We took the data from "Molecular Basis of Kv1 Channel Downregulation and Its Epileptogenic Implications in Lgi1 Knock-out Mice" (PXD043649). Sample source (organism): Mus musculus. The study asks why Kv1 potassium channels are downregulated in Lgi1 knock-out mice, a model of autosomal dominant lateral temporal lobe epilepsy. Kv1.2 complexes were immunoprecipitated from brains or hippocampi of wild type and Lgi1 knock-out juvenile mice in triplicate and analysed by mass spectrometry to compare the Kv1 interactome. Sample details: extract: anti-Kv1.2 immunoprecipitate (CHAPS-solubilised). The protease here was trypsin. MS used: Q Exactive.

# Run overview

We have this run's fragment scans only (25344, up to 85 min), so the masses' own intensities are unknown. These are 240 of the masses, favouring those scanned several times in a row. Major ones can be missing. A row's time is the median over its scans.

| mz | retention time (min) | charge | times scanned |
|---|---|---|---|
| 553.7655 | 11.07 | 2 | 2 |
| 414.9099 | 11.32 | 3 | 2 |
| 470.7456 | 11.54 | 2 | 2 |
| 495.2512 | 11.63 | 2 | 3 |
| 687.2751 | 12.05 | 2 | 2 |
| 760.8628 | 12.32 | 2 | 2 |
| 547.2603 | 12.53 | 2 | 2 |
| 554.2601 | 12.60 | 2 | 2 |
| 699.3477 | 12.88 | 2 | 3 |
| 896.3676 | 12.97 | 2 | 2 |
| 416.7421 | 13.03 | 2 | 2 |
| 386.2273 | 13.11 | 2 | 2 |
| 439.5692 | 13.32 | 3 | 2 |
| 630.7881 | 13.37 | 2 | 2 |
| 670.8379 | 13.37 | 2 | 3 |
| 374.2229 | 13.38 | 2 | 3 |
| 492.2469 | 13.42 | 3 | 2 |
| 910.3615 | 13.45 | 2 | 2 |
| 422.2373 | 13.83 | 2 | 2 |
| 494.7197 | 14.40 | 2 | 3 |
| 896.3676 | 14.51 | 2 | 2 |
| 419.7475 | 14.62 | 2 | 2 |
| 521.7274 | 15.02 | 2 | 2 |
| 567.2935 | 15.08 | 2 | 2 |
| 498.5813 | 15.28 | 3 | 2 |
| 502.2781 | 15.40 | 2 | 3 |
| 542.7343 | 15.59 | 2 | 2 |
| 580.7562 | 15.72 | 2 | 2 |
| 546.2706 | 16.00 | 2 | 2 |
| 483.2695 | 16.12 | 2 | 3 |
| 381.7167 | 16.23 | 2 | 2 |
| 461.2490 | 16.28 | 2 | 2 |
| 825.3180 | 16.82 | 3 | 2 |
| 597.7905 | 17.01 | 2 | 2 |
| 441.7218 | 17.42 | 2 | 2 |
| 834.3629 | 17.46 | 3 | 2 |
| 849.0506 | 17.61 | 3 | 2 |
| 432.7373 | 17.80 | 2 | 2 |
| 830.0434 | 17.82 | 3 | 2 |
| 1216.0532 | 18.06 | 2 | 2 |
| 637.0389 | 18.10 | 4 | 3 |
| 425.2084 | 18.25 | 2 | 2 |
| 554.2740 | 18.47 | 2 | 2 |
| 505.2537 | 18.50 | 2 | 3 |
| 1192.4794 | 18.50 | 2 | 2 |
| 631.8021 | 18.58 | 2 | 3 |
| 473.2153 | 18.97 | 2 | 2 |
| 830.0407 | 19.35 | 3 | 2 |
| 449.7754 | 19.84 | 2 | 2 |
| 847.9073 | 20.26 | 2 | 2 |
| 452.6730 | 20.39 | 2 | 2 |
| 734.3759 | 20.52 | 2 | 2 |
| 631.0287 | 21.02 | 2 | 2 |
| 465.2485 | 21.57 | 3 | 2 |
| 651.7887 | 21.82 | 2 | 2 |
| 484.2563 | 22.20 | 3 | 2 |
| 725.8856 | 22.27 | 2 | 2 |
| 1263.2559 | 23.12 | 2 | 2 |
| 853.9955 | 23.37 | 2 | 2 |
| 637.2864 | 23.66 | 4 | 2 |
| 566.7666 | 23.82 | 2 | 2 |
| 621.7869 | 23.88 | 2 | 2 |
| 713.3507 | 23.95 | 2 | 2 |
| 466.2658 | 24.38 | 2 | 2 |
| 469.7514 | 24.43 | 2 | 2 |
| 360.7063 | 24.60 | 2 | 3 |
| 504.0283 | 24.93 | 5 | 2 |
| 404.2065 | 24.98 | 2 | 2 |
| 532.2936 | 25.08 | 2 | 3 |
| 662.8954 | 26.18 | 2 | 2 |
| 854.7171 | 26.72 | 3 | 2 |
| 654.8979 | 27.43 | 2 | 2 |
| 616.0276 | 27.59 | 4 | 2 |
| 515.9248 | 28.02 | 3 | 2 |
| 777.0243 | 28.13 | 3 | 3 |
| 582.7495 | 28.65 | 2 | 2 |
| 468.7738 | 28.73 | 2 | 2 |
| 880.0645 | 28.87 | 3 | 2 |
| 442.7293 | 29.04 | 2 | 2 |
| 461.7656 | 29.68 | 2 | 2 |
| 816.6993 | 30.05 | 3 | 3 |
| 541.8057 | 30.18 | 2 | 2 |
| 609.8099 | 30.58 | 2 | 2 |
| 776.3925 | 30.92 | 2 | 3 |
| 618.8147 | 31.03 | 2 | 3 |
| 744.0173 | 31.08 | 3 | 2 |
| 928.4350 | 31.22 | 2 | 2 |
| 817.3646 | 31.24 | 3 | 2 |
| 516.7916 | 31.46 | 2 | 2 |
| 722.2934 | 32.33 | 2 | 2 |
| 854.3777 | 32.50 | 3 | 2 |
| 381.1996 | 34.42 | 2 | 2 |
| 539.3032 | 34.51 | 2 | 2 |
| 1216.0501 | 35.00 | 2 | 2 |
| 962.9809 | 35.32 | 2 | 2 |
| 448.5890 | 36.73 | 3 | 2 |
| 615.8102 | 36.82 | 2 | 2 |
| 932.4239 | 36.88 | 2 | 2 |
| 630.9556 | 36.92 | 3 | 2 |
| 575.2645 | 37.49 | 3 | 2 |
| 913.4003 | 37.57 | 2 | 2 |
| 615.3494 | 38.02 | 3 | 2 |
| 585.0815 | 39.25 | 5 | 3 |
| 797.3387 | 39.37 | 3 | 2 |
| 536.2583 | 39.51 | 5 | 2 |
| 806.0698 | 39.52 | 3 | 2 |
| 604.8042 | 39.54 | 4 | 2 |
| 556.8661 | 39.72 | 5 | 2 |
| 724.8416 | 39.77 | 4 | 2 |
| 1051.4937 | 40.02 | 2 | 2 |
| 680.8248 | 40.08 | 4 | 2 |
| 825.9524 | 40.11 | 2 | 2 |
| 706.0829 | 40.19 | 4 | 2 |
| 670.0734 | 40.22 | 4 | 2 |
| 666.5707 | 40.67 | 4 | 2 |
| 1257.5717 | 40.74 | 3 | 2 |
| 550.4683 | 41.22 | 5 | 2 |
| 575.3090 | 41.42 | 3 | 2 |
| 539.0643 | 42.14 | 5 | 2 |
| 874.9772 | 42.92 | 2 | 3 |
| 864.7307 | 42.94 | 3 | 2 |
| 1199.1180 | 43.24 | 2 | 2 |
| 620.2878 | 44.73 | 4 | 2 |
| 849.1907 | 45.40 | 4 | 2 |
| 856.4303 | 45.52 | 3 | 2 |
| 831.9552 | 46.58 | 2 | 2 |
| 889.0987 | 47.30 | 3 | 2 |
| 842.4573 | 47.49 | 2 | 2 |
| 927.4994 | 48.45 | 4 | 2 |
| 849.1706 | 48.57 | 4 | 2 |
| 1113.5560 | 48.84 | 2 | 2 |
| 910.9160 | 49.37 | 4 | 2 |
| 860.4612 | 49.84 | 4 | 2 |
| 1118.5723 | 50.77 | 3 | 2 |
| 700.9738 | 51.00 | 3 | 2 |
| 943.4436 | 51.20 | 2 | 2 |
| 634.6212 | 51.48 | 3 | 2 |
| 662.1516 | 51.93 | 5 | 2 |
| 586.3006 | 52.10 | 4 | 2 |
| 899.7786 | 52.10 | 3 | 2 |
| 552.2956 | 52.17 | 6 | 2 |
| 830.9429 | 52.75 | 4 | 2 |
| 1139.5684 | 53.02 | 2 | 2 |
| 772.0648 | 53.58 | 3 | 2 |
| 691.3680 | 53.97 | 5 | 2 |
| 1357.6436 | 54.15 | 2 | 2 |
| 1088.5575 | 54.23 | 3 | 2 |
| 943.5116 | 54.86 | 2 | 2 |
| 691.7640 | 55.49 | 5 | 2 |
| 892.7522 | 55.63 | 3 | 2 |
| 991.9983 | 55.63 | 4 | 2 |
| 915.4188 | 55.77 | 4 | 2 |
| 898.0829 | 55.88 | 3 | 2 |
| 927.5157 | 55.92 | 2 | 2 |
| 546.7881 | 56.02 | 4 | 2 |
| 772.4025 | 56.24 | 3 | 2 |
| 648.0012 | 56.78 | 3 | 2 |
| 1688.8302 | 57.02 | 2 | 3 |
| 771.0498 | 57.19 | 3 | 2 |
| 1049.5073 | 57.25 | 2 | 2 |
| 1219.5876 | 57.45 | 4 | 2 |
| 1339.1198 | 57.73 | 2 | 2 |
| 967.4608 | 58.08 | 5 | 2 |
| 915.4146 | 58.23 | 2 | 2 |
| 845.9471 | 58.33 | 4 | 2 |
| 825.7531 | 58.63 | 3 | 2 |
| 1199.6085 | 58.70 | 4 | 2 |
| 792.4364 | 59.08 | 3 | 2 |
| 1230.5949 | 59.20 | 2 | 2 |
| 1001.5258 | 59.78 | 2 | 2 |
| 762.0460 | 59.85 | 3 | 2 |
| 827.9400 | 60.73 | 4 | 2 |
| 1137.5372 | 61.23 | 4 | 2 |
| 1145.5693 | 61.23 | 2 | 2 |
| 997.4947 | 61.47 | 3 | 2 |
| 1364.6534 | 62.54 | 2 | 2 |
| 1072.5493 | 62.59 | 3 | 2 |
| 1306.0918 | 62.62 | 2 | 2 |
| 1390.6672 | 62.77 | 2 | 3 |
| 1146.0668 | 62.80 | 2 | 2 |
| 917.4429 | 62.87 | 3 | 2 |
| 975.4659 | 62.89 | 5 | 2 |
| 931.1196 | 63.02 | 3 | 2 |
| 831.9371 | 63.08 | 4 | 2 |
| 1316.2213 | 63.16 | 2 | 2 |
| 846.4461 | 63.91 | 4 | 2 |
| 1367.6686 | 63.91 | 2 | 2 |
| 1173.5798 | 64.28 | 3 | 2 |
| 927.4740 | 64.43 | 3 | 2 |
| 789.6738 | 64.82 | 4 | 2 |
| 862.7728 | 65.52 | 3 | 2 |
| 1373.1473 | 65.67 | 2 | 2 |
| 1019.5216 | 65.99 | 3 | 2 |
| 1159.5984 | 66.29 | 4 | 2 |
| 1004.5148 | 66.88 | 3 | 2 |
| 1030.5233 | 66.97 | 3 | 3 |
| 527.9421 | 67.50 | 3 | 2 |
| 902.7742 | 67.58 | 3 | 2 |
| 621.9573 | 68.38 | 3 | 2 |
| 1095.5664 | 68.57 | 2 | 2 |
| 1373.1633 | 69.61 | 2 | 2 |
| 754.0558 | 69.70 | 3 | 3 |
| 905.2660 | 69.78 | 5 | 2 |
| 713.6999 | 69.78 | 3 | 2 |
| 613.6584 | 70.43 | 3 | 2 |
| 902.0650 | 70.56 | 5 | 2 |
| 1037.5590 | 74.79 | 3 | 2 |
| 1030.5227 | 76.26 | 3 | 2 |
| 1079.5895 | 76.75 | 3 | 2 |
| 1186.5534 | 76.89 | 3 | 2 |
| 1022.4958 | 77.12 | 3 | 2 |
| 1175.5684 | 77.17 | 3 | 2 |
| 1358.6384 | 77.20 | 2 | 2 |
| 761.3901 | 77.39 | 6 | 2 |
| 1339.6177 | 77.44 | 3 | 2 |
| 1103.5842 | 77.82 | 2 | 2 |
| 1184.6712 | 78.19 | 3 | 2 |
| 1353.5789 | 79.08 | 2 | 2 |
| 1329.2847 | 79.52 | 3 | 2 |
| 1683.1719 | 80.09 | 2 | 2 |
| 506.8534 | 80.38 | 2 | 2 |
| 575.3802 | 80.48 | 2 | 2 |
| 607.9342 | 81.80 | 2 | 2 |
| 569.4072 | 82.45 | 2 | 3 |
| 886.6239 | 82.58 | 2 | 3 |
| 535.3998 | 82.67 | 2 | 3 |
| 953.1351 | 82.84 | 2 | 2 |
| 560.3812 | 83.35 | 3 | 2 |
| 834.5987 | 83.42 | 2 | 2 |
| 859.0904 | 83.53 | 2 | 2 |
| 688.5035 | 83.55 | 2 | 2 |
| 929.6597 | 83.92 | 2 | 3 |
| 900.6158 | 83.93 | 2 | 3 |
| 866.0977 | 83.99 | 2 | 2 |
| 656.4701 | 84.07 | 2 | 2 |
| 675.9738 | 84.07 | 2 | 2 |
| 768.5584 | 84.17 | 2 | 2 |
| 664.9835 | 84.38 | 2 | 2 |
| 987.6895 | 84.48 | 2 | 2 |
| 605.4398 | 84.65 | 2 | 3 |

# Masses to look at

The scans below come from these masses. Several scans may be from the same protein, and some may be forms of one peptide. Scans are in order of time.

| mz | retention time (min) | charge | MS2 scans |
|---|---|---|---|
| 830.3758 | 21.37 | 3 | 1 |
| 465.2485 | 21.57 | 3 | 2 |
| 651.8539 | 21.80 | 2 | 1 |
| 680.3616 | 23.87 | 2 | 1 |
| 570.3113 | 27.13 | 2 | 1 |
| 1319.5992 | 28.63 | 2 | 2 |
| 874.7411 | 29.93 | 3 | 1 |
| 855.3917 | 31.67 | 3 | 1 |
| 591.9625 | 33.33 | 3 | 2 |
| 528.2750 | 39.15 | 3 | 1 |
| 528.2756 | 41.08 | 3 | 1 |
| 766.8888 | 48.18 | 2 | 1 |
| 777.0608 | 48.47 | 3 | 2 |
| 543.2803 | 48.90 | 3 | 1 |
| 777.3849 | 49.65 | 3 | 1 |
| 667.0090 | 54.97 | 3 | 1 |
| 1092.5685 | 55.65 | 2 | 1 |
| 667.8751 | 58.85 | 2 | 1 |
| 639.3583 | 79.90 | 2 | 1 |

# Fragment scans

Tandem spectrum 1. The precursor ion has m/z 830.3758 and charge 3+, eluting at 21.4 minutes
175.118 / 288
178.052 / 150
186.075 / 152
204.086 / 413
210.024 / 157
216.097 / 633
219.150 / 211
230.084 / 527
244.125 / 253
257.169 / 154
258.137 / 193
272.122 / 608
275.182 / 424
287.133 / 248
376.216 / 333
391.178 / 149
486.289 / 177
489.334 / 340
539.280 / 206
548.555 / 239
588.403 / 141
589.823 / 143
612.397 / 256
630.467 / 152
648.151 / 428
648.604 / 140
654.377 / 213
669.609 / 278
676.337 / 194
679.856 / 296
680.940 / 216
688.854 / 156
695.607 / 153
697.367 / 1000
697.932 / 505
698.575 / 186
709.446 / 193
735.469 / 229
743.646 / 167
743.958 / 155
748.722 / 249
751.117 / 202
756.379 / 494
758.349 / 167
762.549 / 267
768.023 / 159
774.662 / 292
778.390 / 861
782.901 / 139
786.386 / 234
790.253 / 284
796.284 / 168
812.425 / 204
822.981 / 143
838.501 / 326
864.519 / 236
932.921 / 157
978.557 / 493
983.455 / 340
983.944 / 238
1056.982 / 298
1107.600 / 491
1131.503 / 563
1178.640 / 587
Proposed sequence: TNAENEFVTIKK and O-linked sugar of composition HexNAc3Hex3 (+1095.397 Da), position not fixed by the fragments
Conf.: 0.90
Other possibilities: none
Fragment annotation: ox HexNAc-H2O = 186.075, ox HexNAc = 204.086, b(2) = 216.097, b(3) = 287.133, y(4) = 489.334, y(5) = 588.403, y(10)++ = 589.823, Y0++ = 697.367, y(6) = 735.469, y(7) = 864.519, y(8) = 978.557, y(9) = 1107.600, y(10) = 1178.640

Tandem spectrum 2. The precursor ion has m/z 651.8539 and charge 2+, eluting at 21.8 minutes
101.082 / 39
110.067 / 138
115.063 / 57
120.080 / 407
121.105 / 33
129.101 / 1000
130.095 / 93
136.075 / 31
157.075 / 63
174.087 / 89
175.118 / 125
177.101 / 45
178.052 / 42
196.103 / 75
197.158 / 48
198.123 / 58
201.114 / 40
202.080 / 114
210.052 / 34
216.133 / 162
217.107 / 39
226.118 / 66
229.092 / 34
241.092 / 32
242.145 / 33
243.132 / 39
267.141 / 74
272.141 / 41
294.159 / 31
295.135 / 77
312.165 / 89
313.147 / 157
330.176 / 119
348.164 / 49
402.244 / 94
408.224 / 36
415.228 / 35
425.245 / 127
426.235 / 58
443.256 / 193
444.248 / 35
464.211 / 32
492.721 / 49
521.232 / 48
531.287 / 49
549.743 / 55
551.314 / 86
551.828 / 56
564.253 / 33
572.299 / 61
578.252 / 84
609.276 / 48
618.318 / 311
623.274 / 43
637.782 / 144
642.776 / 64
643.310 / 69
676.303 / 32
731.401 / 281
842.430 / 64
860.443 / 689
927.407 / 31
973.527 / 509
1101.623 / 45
Proposed sequence: NSKIEISELNR
Conf.: 0.99
Other possibilities: none
Fragment annotation: a(2) = 174.087, y(1) = 175.118, SK-H2O internal = 198.123, b(2) = 202.080, SK internal = 216.133, IE internal = 243.132, b(3)-H2O = 312.165, b(3)-NH3 = 313.147, b(3) = 330.176, y(3) = 402.244, b(4)-H2O = 425.245, b(4)-NH3 = 426.235, b(4) = 443.256, y(4) = 531.287, y(9)++ = 551.314, b(5) = 572.299, y(5) = 618.318, y(6) = 731.401, y(7)-H2O = 842.430, y(7) = 860.443, y(8) = 973.527, y(9) = 1101.623

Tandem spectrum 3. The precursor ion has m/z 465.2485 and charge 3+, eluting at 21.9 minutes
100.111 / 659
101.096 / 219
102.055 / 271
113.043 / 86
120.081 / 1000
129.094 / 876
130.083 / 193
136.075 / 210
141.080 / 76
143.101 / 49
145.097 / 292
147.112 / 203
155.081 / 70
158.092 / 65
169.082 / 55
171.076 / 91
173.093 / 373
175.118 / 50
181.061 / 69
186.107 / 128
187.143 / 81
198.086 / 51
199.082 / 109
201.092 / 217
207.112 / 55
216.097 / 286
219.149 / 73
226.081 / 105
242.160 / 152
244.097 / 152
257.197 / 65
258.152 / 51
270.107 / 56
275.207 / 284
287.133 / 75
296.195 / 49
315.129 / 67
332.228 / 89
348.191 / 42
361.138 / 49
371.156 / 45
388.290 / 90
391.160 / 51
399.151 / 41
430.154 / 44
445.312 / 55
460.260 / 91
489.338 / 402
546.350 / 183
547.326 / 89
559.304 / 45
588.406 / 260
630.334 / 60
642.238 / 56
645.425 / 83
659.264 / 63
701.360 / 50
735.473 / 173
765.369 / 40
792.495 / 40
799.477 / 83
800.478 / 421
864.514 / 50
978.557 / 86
Proposed sequence: TNAENEFVTIKK
Conf.: 0.99
Other possibilities: none
Fragment annotation: immonium E = 102.055, immonium F = 120.081, y(1) = 147.112, b(2)-H2O = 198.086, b(2) = 216.097, y(2)-H2O = 257.197, b(3)-NH3 = 270.107, y(2) = 275.207, b(3) = 287.133, NAE internal = 315.129, FVT internal = 348.191, y(3) = 388.290, NEF internal = 391.160, b(4)-NH3 = 399.151, y(4) = 489.338, y(5) = 588.406, b(6)-NH3 = 642.238, b(6) = 659.264, y(6) = 735.473, y(7) = 864.514, y(8) = 978.557

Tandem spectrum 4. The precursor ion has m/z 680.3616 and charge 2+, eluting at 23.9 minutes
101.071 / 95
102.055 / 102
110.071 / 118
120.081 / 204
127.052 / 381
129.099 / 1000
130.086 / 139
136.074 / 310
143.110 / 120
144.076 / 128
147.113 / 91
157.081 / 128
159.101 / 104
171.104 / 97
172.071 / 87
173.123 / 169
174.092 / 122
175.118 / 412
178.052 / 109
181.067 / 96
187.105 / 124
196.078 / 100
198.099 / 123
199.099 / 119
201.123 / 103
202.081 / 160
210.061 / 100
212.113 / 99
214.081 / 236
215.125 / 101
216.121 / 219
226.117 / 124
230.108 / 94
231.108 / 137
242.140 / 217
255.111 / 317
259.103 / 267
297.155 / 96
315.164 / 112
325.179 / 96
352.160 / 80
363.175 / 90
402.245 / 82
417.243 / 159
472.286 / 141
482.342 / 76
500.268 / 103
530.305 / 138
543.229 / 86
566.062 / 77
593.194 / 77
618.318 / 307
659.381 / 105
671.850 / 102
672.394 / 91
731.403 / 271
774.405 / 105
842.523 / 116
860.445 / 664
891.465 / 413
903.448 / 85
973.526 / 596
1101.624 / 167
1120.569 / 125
Compared with scan 2, this peptide measures about 57.02 Da heavier. Shared peaks include scan 2's y(1), y(3), y(5), y(6), y(7), y(8) and y(9). Moved by the same mass: scan 2's b(2) to 259.103.
Proposed sequence: (cam)-NSKIEISELNR
Conf.: 0.75
Other possibilities: none
Fragment annotation: immonium E = 102.055, a(1) = 144.076, b(1) = 172.071, y(1) = 175.118, a(2) = 231.108, b(2) = 259.103, b(5)++ = 315.164, y(3) = 402.245, y(5) = 618.318, prec-NH3++ = 671.850, y(6) = 731.403, y(7) = 860.445, y(8) = 973.526, y(9) = 1101.624

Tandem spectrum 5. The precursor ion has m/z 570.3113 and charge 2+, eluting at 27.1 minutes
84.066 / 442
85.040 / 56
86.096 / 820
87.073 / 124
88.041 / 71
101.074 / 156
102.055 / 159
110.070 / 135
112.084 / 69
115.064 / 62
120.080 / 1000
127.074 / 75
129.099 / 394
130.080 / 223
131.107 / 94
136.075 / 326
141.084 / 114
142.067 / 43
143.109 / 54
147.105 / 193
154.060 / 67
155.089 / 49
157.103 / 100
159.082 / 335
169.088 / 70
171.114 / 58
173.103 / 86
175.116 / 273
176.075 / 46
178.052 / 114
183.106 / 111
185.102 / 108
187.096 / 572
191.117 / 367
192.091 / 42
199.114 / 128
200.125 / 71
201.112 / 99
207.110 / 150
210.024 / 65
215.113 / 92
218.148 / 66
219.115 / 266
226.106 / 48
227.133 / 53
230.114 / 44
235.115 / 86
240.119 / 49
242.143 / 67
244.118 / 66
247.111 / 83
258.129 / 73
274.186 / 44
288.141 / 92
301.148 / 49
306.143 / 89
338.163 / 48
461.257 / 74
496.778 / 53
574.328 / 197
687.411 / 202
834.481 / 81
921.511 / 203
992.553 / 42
Proposed sequence: FASFID(cam)KVR
Conf.: 0.50
Other possibilities: FASFIDK(cam)VR, probability 0.25
Positional isomers that this scan does not fully resolve.
Fragment annotation under the best match: immonium L/I = 86.096, immonium F = 120.080, y(1) = 175.116, a(2) = 191.117, b(2) = 219.115, y(2) = 274.186, b(3) = 306.143, y(7)++ = 461.257, y(8)++ = 496.778, y(4) = 574.328, y(5) = 687.411, y(6) = 834.481, y(7) = 921.511, y(8) = 992.553

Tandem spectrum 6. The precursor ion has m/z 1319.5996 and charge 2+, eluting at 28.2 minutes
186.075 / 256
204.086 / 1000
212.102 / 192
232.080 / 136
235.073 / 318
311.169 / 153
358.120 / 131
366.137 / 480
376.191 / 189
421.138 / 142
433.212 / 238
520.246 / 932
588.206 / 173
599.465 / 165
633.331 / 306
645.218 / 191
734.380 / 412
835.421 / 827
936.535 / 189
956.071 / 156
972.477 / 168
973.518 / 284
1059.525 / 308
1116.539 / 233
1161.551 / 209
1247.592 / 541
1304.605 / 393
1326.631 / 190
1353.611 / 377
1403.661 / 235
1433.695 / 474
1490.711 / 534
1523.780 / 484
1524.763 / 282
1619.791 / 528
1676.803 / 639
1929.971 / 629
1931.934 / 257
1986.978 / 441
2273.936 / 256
Proposed sequence: unidentified

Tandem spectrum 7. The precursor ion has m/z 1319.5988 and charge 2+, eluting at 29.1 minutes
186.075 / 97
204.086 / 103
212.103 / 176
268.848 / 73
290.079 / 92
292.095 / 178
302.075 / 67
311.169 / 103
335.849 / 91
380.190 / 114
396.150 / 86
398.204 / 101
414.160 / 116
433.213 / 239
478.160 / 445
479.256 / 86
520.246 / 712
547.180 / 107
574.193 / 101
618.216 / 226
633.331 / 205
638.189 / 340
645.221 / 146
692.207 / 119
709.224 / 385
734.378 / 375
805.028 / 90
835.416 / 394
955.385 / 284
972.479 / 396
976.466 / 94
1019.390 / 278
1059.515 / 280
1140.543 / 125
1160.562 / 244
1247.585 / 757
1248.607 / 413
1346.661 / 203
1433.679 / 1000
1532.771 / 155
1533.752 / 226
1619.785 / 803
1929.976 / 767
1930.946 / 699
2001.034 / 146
Proposed sequence: (cam)-M(ox)SGEC(cam)APNVSVSVSTSHTTISGGGSR
Conf.: 0.55
Other possibilities: M(ox)SGE(cam)C(cam)APNVSVSVSTSHTTISGGGSR, probability 0.15
Positional isomers that this scan does not fully resolve.
Fragment annotation under the best match: PN internal = 212.103, EC(cam) internal = 290.079, b(2) = 292.095, PNV internal = 311.169, PNVS internal = 398.204, b(4)-CH4SO = 414.160, y(5) = 433.213, b(4) = 478.160, y(6) = 520.246, b(5)-CH4SO = 574.193, y(7) = 633.331, b(5) = 638.189, b(6) = 709.224, y(8) = 734.378, y(9) = 835.416, b(9)-CH4SO = 955.385, y(10) = 972.479, b(9) = 1019.390, y(11) = 1059.515, y(12) = 1160.562, y(13) = 1247.585, y(14) = 1346.661, y(15) = 1433.679, y(16) = 1532.771, y(17) = 1619.785, y(20) = 1929.976

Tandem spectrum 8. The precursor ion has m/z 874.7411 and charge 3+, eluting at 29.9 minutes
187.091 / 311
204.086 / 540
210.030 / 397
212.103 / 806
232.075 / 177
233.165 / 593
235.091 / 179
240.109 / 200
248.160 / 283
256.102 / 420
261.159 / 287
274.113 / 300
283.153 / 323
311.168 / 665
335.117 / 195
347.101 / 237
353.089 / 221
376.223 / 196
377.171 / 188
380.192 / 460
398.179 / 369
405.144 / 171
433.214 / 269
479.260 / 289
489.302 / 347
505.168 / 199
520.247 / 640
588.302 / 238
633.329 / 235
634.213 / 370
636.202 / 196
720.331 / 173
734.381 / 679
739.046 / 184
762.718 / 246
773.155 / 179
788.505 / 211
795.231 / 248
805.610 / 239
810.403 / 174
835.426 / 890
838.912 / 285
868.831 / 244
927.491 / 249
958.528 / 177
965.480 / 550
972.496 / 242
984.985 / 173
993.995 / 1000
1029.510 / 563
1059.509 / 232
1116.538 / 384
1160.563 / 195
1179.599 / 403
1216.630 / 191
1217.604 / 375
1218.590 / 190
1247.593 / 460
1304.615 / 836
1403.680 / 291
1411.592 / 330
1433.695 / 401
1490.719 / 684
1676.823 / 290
Proposed sequence: MSGEC(cam)APNVSVSVSTSH(cam)TTISGGGSR
Conf.: 0.40
Other possibilities: none
Fragment annotation: PNV internal = 311.168, GEC(cam) internal = 347.101, b(4) = 405.144, y(5) = 433.214, y(6) = 520.247, y(7) = 633.329, b(6) = 636.202, y(8) = 734.381, y(9) = 835.426, y(17)++ = 838.912, y(20)-H2O++ = 984.985, y(20)++ = 993.995, y(10) = 1029.510, y(11) = 1116.538, y(12) = 1217.604, y(13) = 1304.615, y(14) = 1403.680, y(15) = 1490.719, y(17) = 1676.823

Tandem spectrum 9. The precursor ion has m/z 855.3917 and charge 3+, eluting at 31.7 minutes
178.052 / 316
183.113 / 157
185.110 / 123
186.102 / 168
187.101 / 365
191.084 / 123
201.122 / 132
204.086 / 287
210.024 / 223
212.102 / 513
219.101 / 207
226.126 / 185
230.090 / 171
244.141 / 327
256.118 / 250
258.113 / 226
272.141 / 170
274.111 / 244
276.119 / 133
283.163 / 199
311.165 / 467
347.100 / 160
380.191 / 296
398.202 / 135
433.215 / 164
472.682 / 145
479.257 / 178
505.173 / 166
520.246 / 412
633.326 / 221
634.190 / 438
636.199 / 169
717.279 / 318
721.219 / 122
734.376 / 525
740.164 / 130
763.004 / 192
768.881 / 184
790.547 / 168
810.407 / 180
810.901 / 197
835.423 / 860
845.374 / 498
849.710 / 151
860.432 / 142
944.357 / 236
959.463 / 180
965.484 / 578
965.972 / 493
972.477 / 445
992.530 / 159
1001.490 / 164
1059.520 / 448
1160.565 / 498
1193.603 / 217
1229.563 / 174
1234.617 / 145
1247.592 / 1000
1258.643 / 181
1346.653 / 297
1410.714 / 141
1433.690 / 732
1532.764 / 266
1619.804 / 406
Proposed sequence: M(ox)SGEC(cam)APN(-nh3)VSVSVSTSHTTISGGGSR
Conf.: 0.25
Other possibilities: none
Fragment annotation: IS-H2O internal = 183.113, IS internal = 201.122, y(2)-H2O = 244.141, STS internal = 276.119, GEC(cam) internal = 347.100, y(5) = 433.215, y(6) = 520.246, y(7) = 633.326, b(6)-H2O = 634.190, y(8) = 734.376, y(17)++ = 810.407, y(9) = 835.423, prec-NH3+++ = 849.710, y(10) = 972.477, y(11) = 1059.520, y(12) = 1160.565, y(13)-H2O = 1229.563, y(13) = 1247.592, y(14) = 1346.653, y(15) = 1433.690, y(16) = 1532.764, y(17) = 1619.804

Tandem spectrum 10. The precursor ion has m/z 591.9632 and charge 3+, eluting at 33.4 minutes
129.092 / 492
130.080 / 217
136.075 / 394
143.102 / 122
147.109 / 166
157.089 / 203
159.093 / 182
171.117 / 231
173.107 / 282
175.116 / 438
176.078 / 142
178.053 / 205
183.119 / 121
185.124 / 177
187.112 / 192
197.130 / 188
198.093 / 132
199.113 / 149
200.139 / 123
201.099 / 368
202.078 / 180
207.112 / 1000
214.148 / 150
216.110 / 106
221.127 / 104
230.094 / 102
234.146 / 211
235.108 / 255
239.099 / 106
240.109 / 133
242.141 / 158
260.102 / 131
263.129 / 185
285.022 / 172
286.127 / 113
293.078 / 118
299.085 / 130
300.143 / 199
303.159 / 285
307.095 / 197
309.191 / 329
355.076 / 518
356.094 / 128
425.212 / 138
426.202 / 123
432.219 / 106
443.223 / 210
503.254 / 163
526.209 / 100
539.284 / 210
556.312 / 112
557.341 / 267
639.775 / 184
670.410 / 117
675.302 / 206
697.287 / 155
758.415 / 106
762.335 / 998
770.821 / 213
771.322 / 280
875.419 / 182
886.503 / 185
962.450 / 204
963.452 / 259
Proposed sequence: QISNLQQSISD(cam)AEQR
Conf.: 0.90
Other possibilities: none
Fragment annotation: y(1) = 175.116, b(4)-H2O = 425.212, y(3) = 432.219, b(4) = 443.223, y(4) = 503.254, b(5)-NH3 = 539.284, b(5) = 556.312, y(5) = 675.302, y(6) = 762.335, y(7) = 875.419, y(8) = 962.450

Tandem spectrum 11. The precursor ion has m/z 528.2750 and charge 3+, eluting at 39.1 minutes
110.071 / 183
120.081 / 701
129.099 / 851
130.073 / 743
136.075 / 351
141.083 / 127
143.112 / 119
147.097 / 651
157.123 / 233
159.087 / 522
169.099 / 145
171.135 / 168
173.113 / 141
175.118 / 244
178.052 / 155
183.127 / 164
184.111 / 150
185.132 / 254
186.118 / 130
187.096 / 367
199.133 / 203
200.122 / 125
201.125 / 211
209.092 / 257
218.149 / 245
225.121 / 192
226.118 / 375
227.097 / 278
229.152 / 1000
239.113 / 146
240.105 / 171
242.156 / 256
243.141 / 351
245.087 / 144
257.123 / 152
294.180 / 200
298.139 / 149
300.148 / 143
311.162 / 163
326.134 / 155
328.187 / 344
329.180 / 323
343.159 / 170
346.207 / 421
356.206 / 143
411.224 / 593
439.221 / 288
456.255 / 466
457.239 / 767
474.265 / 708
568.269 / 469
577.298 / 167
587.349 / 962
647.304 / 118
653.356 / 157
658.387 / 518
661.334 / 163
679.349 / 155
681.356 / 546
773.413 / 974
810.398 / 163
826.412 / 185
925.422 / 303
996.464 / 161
Proposed sequence: N(-nh3)KLNDLEDALQQAK
Conf.: 0.60
Other possibilities: NKLN(-nh3)DLEDALQQAK, probability 0.15
Positional isomers that this scan does not fully resolve.
Fragment annotation under the best match: y(2)-NH3 = 201.125, b(2)-NH3 = 209.092, y(2) = 218.149, b(2) = 226.118, y(5)++ = 294.180, y(3)-NH3 = 329.180, LND internal = 343.159, y(3) = 346.207, y(4)-H2O = 456.255, y(4)-NH3 = 457.239, y(4) = 474.265, b(5) = 568.269, y(5) = 587.349, a(6) = 653.356, y(6) = 658.387, y(12)++ = 679.349, b(6) = 681.356, y(7) = 773.413, b(7) = 810.398, b(8) = 925.422, b(9) = 996.464

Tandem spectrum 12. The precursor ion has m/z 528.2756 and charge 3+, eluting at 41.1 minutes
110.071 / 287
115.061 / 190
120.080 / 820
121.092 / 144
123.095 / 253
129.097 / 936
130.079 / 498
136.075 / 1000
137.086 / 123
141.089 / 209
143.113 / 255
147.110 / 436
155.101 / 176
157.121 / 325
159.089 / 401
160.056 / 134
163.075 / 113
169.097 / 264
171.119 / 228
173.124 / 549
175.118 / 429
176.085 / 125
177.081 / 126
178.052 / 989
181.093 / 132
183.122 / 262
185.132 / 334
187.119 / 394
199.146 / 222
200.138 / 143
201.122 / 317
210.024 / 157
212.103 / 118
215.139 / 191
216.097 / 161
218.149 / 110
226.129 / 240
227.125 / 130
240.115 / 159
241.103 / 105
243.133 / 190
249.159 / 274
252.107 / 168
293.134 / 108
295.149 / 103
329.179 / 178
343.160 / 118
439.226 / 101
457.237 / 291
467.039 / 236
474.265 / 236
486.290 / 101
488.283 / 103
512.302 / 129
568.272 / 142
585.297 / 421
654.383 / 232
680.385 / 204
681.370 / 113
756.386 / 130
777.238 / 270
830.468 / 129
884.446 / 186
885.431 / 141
Proposed sequence: not identified

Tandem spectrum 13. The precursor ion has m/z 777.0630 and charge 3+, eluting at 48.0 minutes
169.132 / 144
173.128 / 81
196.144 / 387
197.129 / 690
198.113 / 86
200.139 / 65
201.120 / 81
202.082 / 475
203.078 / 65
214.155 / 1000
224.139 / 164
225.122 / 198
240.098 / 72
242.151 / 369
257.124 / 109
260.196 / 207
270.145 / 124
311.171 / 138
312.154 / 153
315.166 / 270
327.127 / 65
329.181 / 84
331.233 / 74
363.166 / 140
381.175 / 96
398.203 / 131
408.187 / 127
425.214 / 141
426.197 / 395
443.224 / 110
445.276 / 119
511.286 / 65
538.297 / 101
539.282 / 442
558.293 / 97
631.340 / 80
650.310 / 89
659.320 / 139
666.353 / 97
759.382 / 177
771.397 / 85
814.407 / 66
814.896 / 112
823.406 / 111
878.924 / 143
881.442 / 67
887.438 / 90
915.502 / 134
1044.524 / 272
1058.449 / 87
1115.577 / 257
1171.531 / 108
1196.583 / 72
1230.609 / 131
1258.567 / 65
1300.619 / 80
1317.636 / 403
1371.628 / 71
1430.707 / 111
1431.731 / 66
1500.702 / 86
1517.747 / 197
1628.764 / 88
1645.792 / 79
Compared with scan 10, the neutral mass is about 555.30 Da heavier. Shared peaks include that scan's b(4). Moved by the same mass: that scan's y(5) to 1230.609 (y(11) here), y(6) to 1317.636 (y(12) here), y(7) to 1430.707 (y(13) here), y(8) to 1517.747 (y(14) here).
Proposed sequence: QISNLQQSISDAEQRGENALK
Conf.: 0.99
Other possibilities: none
Fragment annotation: SN internal = 202.082, a(2) = 214.155, b(2)-H2O = 224.139, b(2)-NH3 = 225.122, b(2) = 242.151, QQ internal = 257.124, y(2) = 260.196, b(3)-H2O = 311.171, b(3)-NH3 = 312.154, ISN internal = 315.166, b(3) = 329.181, y(3) = 331.233, b(4)-H2O = 425.214, b(4)-NH3 = 426.197, b(4) = 443.224, y(4) = 445.276, b(5)-H2O = 538.297, b(5)-NH3 = 539.282, y(10)++ = 558.293, y(6) = 631.340, y(12)-H2O++ = 650.310, y(12)++ = 659.320, b(6)-H2O = 666.353, y(14)++ = 759.382, y(15)-H2O++ = 814.407, y(15)-NH3++ = 814.896, y(15)++ = 823.406, y(16)-NH3++ = 878.924, b(8)-H2O = 881.442, y(16)++ = 887.438, y(8) = 915.502, y(10) = 1115.577, b(11)-H2O = 1196.583, y(11) = 1230.609, y(12)-NH3 = 1300.619, y(12) = 1317.636, y(13) = 1430.707, y(14) = 1517.747

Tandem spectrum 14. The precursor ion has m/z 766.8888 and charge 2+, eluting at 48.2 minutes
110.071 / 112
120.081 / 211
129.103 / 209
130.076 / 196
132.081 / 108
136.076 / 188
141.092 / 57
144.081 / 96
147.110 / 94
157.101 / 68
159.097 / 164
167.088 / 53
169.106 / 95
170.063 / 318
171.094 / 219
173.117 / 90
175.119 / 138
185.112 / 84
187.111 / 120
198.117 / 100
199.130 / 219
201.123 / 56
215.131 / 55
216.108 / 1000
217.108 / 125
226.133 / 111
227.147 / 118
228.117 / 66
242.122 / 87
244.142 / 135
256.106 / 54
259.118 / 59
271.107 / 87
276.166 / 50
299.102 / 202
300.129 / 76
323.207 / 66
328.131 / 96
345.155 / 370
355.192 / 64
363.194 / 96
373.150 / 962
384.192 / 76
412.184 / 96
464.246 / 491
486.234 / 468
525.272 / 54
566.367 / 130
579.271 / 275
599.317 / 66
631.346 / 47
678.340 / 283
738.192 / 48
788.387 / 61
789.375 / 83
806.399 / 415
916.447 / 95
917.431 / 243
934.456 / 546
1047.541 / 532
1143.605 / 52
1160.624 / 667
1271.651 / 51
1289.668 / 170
Proposed sequence: (cam)-WELLQQVDTSTR
Conf.: 0.90
Other possibilities: none
Fragment annotation: y(1) = 175.119, y(2) = 276.166, a(2) = 345.155, y(3) = 363.194, b(2) = 373.150, y(4) = 464.246, b(3) = 486.234, y(5) = 579.271, b(4) = 599.317, y(6) = 678.340, y(7)-H2O = 788.387, y(7)-NH3 = 789.375, y(7) = 806.399, y(8)-H2O = 916.447, y(8)-NH3 = 917.431, y(8) = 934.456, y(9) = 1047.541, y(10)-NH3 = 1143.605, y(10) = 1160.624, y(11)-H2O = 1271.651, y(11) = 1289.668

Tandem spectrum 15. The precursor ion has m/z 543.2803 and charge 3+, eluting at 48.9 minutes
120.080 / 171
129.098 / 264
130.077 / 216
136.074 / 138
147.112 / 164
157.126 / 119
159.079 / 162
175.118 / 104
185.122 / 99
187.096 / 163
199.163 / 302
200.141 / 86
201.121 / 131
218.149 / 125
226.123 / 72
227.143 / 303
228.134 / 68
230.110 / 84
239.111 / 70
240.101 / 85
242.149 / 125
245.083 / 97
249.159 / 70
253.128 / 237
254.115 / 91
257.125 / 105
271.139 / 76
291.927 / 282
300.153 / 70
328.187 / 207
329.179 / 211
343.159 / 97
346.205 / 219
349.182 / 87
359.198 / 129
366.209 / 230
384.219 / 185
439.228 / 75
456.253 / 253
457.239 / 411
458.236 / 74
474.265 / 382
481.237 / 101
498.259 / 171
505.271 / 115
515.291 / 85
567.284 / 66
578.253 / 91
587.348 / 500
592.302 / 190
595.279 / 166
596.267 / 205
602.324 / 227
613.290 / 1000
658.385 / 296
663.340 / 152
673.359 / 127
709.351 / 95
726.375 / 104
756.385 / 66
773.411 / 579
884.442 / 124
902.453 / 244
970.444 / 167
Proposed sequence: (fo)-NKLNDLEDALQQAK
Conf.: 0.90
Other possibilities: none
Fragment annotation: b(2)++ = 136.074, y(1) = 147.112, y(2)-NH3 = 201.121, y(2) = 218.149, LN internal = 228.134, LQ internal = 242.149, b(2)-H2O = 253.128, b(2)-NH3 = 254.115, QQ internal = 257.125, b(2) = 271.139, DAL internal = 300.153, y(3)-NH3 = 329.179, LND internal = 343.159, y(3) = 346.205, b(3)-H2O = 366.209, b(3) = 384.219, y(4)-H2O = 456.253, y(4)-NH3 = 457.239, y(4) = 474.265, b(4)-NH3 = 481.237, b(4) = 498.259, y(5) = 587.348, b(5)-H2O = 595.279, b(5)-NH3 = 596.267, b(5) = 613.290, y(6) = 658.385, b(6)-NH3 = 709.351, b(6) = 726.375, y(7)-NH3 = 756.385, y(7) = 773.411, y(8)-H2O = 884.442, y(8) = 902.453, b(8) = 970.444

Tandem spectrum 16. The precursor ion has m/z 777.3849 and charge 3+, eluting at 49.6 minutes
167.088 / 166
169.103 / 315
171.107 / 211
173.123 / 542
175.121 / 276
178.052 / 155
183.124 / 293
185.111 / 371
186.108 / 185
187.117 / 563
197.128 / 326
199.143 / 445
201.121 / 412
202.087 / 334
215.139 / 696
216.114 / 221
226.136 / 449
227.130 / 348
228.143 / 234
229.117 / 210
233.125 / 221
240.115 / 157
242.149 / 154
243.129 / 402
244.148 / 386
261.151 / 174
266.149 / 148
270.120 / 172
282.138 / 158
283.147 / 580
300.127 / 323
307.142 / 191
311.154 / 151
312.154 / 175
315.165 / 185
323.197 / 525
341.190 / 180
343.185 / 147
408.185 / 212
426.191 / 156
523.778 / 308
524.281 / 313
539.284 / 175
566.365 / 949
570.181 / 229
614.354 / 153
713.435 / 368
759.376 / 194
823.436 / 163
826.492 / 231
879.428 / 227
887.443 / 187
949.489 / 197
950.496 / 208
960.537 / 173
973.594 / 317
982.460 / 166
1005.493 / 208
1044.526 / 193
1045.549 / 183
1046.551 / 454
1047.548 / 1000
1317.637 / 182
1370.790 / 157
Proposed sequence: Q(deam)ISNLQQSISDAEQRGENALK
Conf.: 0.25
Other possibilities: QISN(deam)LQQSISDAEQRGENALK, probability 0.20; QISNLQQSISDAEQRGENALK selected as M+1, probability 0.10
Fragment annotation under the best match: a(2) = 215.139, b(3)-H2O = 312.154, b(4)-H2O = 426.191, b(5)-H2O = 539.284, y(14)++ = 759.376, y(16)++ = 887.443, y(9) = 1044.526, y(12) = 1317.637

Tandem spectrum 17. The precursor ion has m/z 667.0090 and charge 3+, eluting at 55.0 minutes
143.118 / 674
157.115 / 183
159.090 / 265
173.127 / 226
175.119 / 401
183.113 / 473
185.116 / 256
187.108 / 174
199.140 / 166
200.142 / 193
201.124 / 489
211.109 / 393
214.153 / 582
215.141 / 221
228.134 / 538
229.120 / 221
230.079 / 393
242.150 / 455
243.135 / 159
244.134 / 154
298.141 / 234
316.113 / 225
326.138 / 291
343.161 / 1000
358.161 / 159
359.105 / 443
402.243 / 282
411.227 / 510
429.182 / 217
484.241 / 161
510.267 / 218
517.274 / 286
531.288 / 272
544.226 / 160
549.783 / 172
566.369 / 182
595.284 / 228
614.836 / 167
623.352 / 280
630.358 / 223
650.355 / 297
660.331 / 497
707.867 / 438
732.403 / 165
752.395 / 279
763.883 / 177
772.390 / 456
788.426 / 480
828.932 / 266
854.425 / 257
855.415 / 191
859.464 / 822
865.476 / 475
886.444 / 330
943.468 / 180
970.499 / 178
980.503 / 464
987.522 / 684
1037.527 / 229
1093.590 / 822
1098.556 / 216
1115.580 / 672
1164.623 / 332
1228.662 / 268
Proposed sequence: LNDLEDALQQAKED(cam)LAR
Conf.: 0.70
Other possibilities: none
Fragment annotation: y(1) = 175.119, a(2) = 200.142, DL-CO internal = 201.124, b(2)-NH3 = 211.109, LQ-CO internal = 214.153, LE-CO internal = 215.141, b(2) = 228.134, DL internal = 229.120, ND internal = 230.079, LQ internal = 242.150, LE internal = 243.135, EDA internal = 316.113, b(3)-NH3 = 326.138, b(3) = 343.161, DLE internal = 358.161, y(4) = 531.288, y(9)-NH3++ = 549.783, y(10)++ = 614.836, y(11)++ = 650.355, y(5) = 660.331, y(12)++ = 707.867, y(13)-NH3++ = 763.883, y(13)++ = 772.390, y(6) = 788.426, y(14)++ = 828.932, y(7) = 859.464, y(15)++ = 886.444, y(16)++ = 943.468, y(8)-NH3 = 970.499, y(8) = 987.522, y(9)-NH3 = 1098.556, y(9) = 1115.580, y(10) = 1228.662

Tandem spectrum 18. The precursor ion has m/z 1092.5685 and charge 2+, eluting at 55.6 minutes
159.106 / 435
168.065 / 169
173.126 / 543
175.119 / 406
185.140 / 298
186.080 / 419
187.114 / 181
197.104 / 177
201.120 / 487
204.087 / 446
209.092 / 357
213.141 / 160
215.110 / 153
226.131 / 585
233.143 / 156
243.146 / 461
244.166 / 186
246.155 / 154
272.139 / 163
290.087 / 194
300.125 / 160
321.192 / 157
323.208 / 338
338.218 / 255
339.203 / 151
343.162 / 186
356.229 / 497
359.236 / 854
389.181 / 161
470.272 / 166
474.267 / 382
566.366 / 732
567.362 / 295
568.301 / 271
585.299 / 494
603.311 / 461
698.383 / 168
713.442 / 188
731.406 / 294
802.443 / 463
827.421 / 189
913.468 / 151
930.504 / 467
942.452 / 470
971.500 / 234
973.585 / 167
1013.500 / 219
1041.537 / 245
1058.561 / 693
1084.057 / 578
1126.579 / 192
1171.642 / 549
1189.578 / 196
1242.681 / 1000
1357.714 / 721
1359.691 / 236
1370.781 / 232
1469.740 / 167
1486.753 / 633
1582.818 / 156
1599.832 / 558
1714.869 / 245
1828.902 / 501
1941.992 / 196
Proposed sequence: NKLNDLEDALQQAKEDLAR
Conf.: 0.99
Other possibilities: none
Fragment annotation: y(1) = 175.119, b(2) = 243.146, y(2) = 246.155, b(3)-H2O = 338.218, b(3)-NH3 = 339.203, LND internal = 343.162, b(3) = 356.229, y(3) = 359.236, b(4) = 470.272, y(4) = 474.267, b(5) = 585.299, y(5) = 603.311, b(6) = 698.383, y(6) = 731.406, y(7) = 802.443, b(7) = 827.421, y(8) = 930.504, b(8) = 942.452, y(17)++ = 971.500, b(9) = 1013.500, y(9)-NH3 = 1041.537, y(9) = 1058.561, prec-NH3++ = 1084.057, b(10) = 1126.579, y(10) = 1171.642, y(11) = 1242.681, y(12) = 1357.714, y(13)-NH3 = 1469.740, y(13) = 1486.753, y(14)-NH3 = 1582.818, y(14) = 1599.832, y(15) = 1714.869, y(16) = 1828.902, y(17) = 1941.992

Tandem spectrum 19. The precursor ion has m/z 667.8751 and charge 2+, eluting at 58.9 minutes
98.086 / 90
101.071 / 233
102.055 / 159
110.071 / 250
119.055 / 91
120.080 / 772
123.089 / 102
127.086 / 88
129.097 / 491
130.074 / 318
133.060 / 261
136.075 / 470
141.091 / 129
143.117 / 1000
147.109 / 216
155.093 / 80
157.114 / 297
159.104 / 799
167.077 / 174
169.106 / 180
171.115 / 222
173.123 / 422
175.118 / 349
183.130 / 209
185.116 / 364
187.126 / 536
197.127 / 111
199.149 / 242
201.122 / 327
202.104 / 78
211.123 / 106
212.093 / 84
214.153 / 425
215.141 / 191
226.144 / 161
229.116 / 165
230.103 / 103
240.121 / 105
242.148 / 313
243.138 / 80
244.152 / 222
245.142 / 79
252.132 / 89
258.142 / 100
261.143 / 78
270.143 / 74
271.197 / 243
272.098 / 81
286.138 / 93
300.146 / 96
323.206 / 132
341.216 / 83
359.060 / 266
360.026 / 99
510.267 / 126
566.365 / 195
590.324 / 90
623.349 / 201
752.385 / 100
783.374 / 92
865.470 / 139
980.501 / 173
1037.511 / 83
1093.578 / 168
Proposed sequence: (cam)-LALDIEIATYR
Conf.: 0.40
Other possibilities: (cam)-LALDLEIATYR, probability 0.40
The sequence fits with Ile and with Leu.
Fragment annotation under the best match: immonium E = 102.055, immonium Y = 136.075, a(1) = 143.117, b(1) = 171.115, y(1) = 175.118, a(2) = 214.153, b(2) = 242.148, y(4) = 510.267, y(5) = 623.349, y(6) = 752.385, y(7) = 865.470, y(8) = 980.501, y(9) = 1093.578

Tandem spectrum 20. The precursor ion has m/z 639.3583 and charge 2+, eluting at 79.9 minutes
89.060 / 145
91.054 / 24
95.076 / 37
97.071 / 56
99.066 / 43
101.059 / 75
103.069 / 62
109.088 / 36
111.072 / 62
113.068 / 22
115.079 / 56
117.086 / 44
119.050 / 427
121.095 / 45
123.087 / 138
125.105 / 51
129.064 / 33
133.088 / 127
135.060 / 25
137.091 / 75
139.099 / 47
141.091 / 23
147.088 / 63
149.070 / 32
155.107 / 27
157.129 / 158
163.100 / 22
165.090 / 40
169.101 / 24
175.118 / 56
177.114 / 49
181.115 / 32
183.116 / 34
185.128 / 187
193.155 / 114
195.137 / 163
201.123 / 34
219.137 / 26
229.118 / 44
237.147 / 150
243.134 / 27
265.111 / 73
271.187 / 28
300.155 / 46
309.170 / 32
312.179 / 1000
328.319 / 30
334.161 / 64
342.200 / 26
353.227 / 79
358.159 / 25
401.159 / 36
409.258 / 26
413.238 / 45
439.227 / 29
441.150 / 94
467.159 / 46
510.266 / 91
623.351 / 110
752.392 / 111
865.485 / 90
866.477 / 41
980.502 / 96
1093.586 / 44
Proposed sequence: LALDIEIATYR
Conf.: 0.50
Other possibilities: LALDLEIATYR, probability 0.50
The sequence fits with Ile and with Leu.
Fragment annotation under the best match: y(1) = 175.118, b(2) = 185.128, ALD internal = 300.155, y(5)++ = 312.179, LDI internal = 342.200, DIE internal = 358.159, b(4) = 413.238, y(3) = 439.227, y(4) = 510.266, y(5) = 623.351, y(6) = 752.392, y(7) = 865.485, y(8) = 980.502, y(9) = 1093.586

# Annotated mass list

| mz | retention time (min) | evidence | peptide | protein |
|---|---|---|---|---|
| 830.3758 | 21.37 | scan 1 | TNAENEFVTIKK with O-linked sugar of composition HexNAc3Hex3 (+1095.397 Da); the site is not settled | KRT1 of Homo sapiens (or a close relative), a contaminant |
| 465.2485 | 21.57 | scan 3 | TNAENEFVTIKK | KRT1 of Homo sapiens (or a close relative), a contaminant |
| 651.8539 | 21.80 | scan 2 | NSKIEISELNR | KRT1 of Homo sapiens (or a close relative), a contaminant |
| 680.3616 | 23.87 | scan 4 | (cam)-NSKIEISELNR (uncertain) | KRT1 of Homo sapiens (or a close relative), a contaminant, if the peptide is right |
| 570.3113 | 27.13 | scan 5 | FASFID(cam)KVR (only a guess) | KRT1 of Homo sapiens (or a close relative), a contaminant, if the peptide is right |
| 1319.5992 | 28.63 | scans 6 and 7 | (cam)-M(ox)SGEC(cam)APNVSVSVSTSHTTISGGGSR (uncertain) | KRT1 of Homo sapiens (or a close relative), a contaminant, if the peptide is right |
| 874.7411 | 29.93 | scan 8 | MSGEC(cam)APNVSVSVSTSH(cam)TTISGGGSR (only a guess) | KRT1 of Homo sapiens (or a close relative), a contaminant, if the peptide is right |
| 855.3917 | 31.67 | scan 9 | M(ox)SGEC(cam)APN(-nh3)VSVSVSTSHTTISGGGSR (only a guess) | KRT1 of Homo sapiens (or a close relative), a contaminant, if the peptide is right |
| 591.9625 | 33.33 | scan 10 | QISNLQQSISD(cam)AEQR | KRT1 of Homo sapiens (or a close relative), a contaminant |
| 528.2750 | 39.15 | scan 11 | N(-nh3)KLNDLEDALQQAK (uncertain) | KRT1 of Homo sapiens (or a close relative), a contaminant, if the peptide is right |
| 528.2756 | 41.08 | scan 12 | not assigned | - |
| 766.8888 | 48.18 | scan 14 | (cam)-WELLQQVDTSTR | KRT1 of Homo sapiens (or a close relative), a contaminant |
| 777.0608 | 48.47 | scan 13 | QISNLQQSISDAEQRGENALK | KRT1 of Homo sapiens (or a close relative), a contaminant |
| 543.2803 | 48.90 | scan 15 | (fo)-NKLNDLEDALQQAK | KRT1 of Homo sapiens (or a close relative), a contaminant |
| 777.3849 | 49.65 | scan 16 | Q(deam)ISNLQQSISDAEQRGENALK (only a guess) | KRT1 of Homo sapiens (or a close relative), a contaminant, if the peptide is right |
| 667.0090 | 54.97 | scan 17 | LNDLEDALQQAKED(cam)LAR (uncertain) | KRT1 of Homo sapiens (or a close relative), a contaminant, if the peptide is right |
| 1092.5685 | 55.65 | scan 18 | NKLNDLEDALQQAKEDLAR | KRT1 of Homo sapiens (or a close relative), a contaminant |
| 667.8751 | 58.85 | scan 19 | (cam)-LALDIEIATYR (I or L uncertain) | KRT1 of Homo sapiens (or a close relative), a contaminant |
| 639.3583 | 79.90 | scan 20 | LALDIEIATYR (I or L uncertain) | KRT1 of Homo sapiens (or a close relative), a contaminant |

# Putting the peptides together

- Scans 1, 2, 3, 10, 13, 14, 15, 18, 19 and 20: 8 peptides of Keratin, type II cytoskeletal 1 (KRT1, P04264, Homo sapiens), a common contaminant. These scans cover residues 212-223, 278-289, 393-403, 418-438, 442-460 and 473-483 of its 644 residues. 1 of the peptides could also come from a close relative. Scans 4, 5, 7, 8, 9, 11, 16 and 17 may belong here too.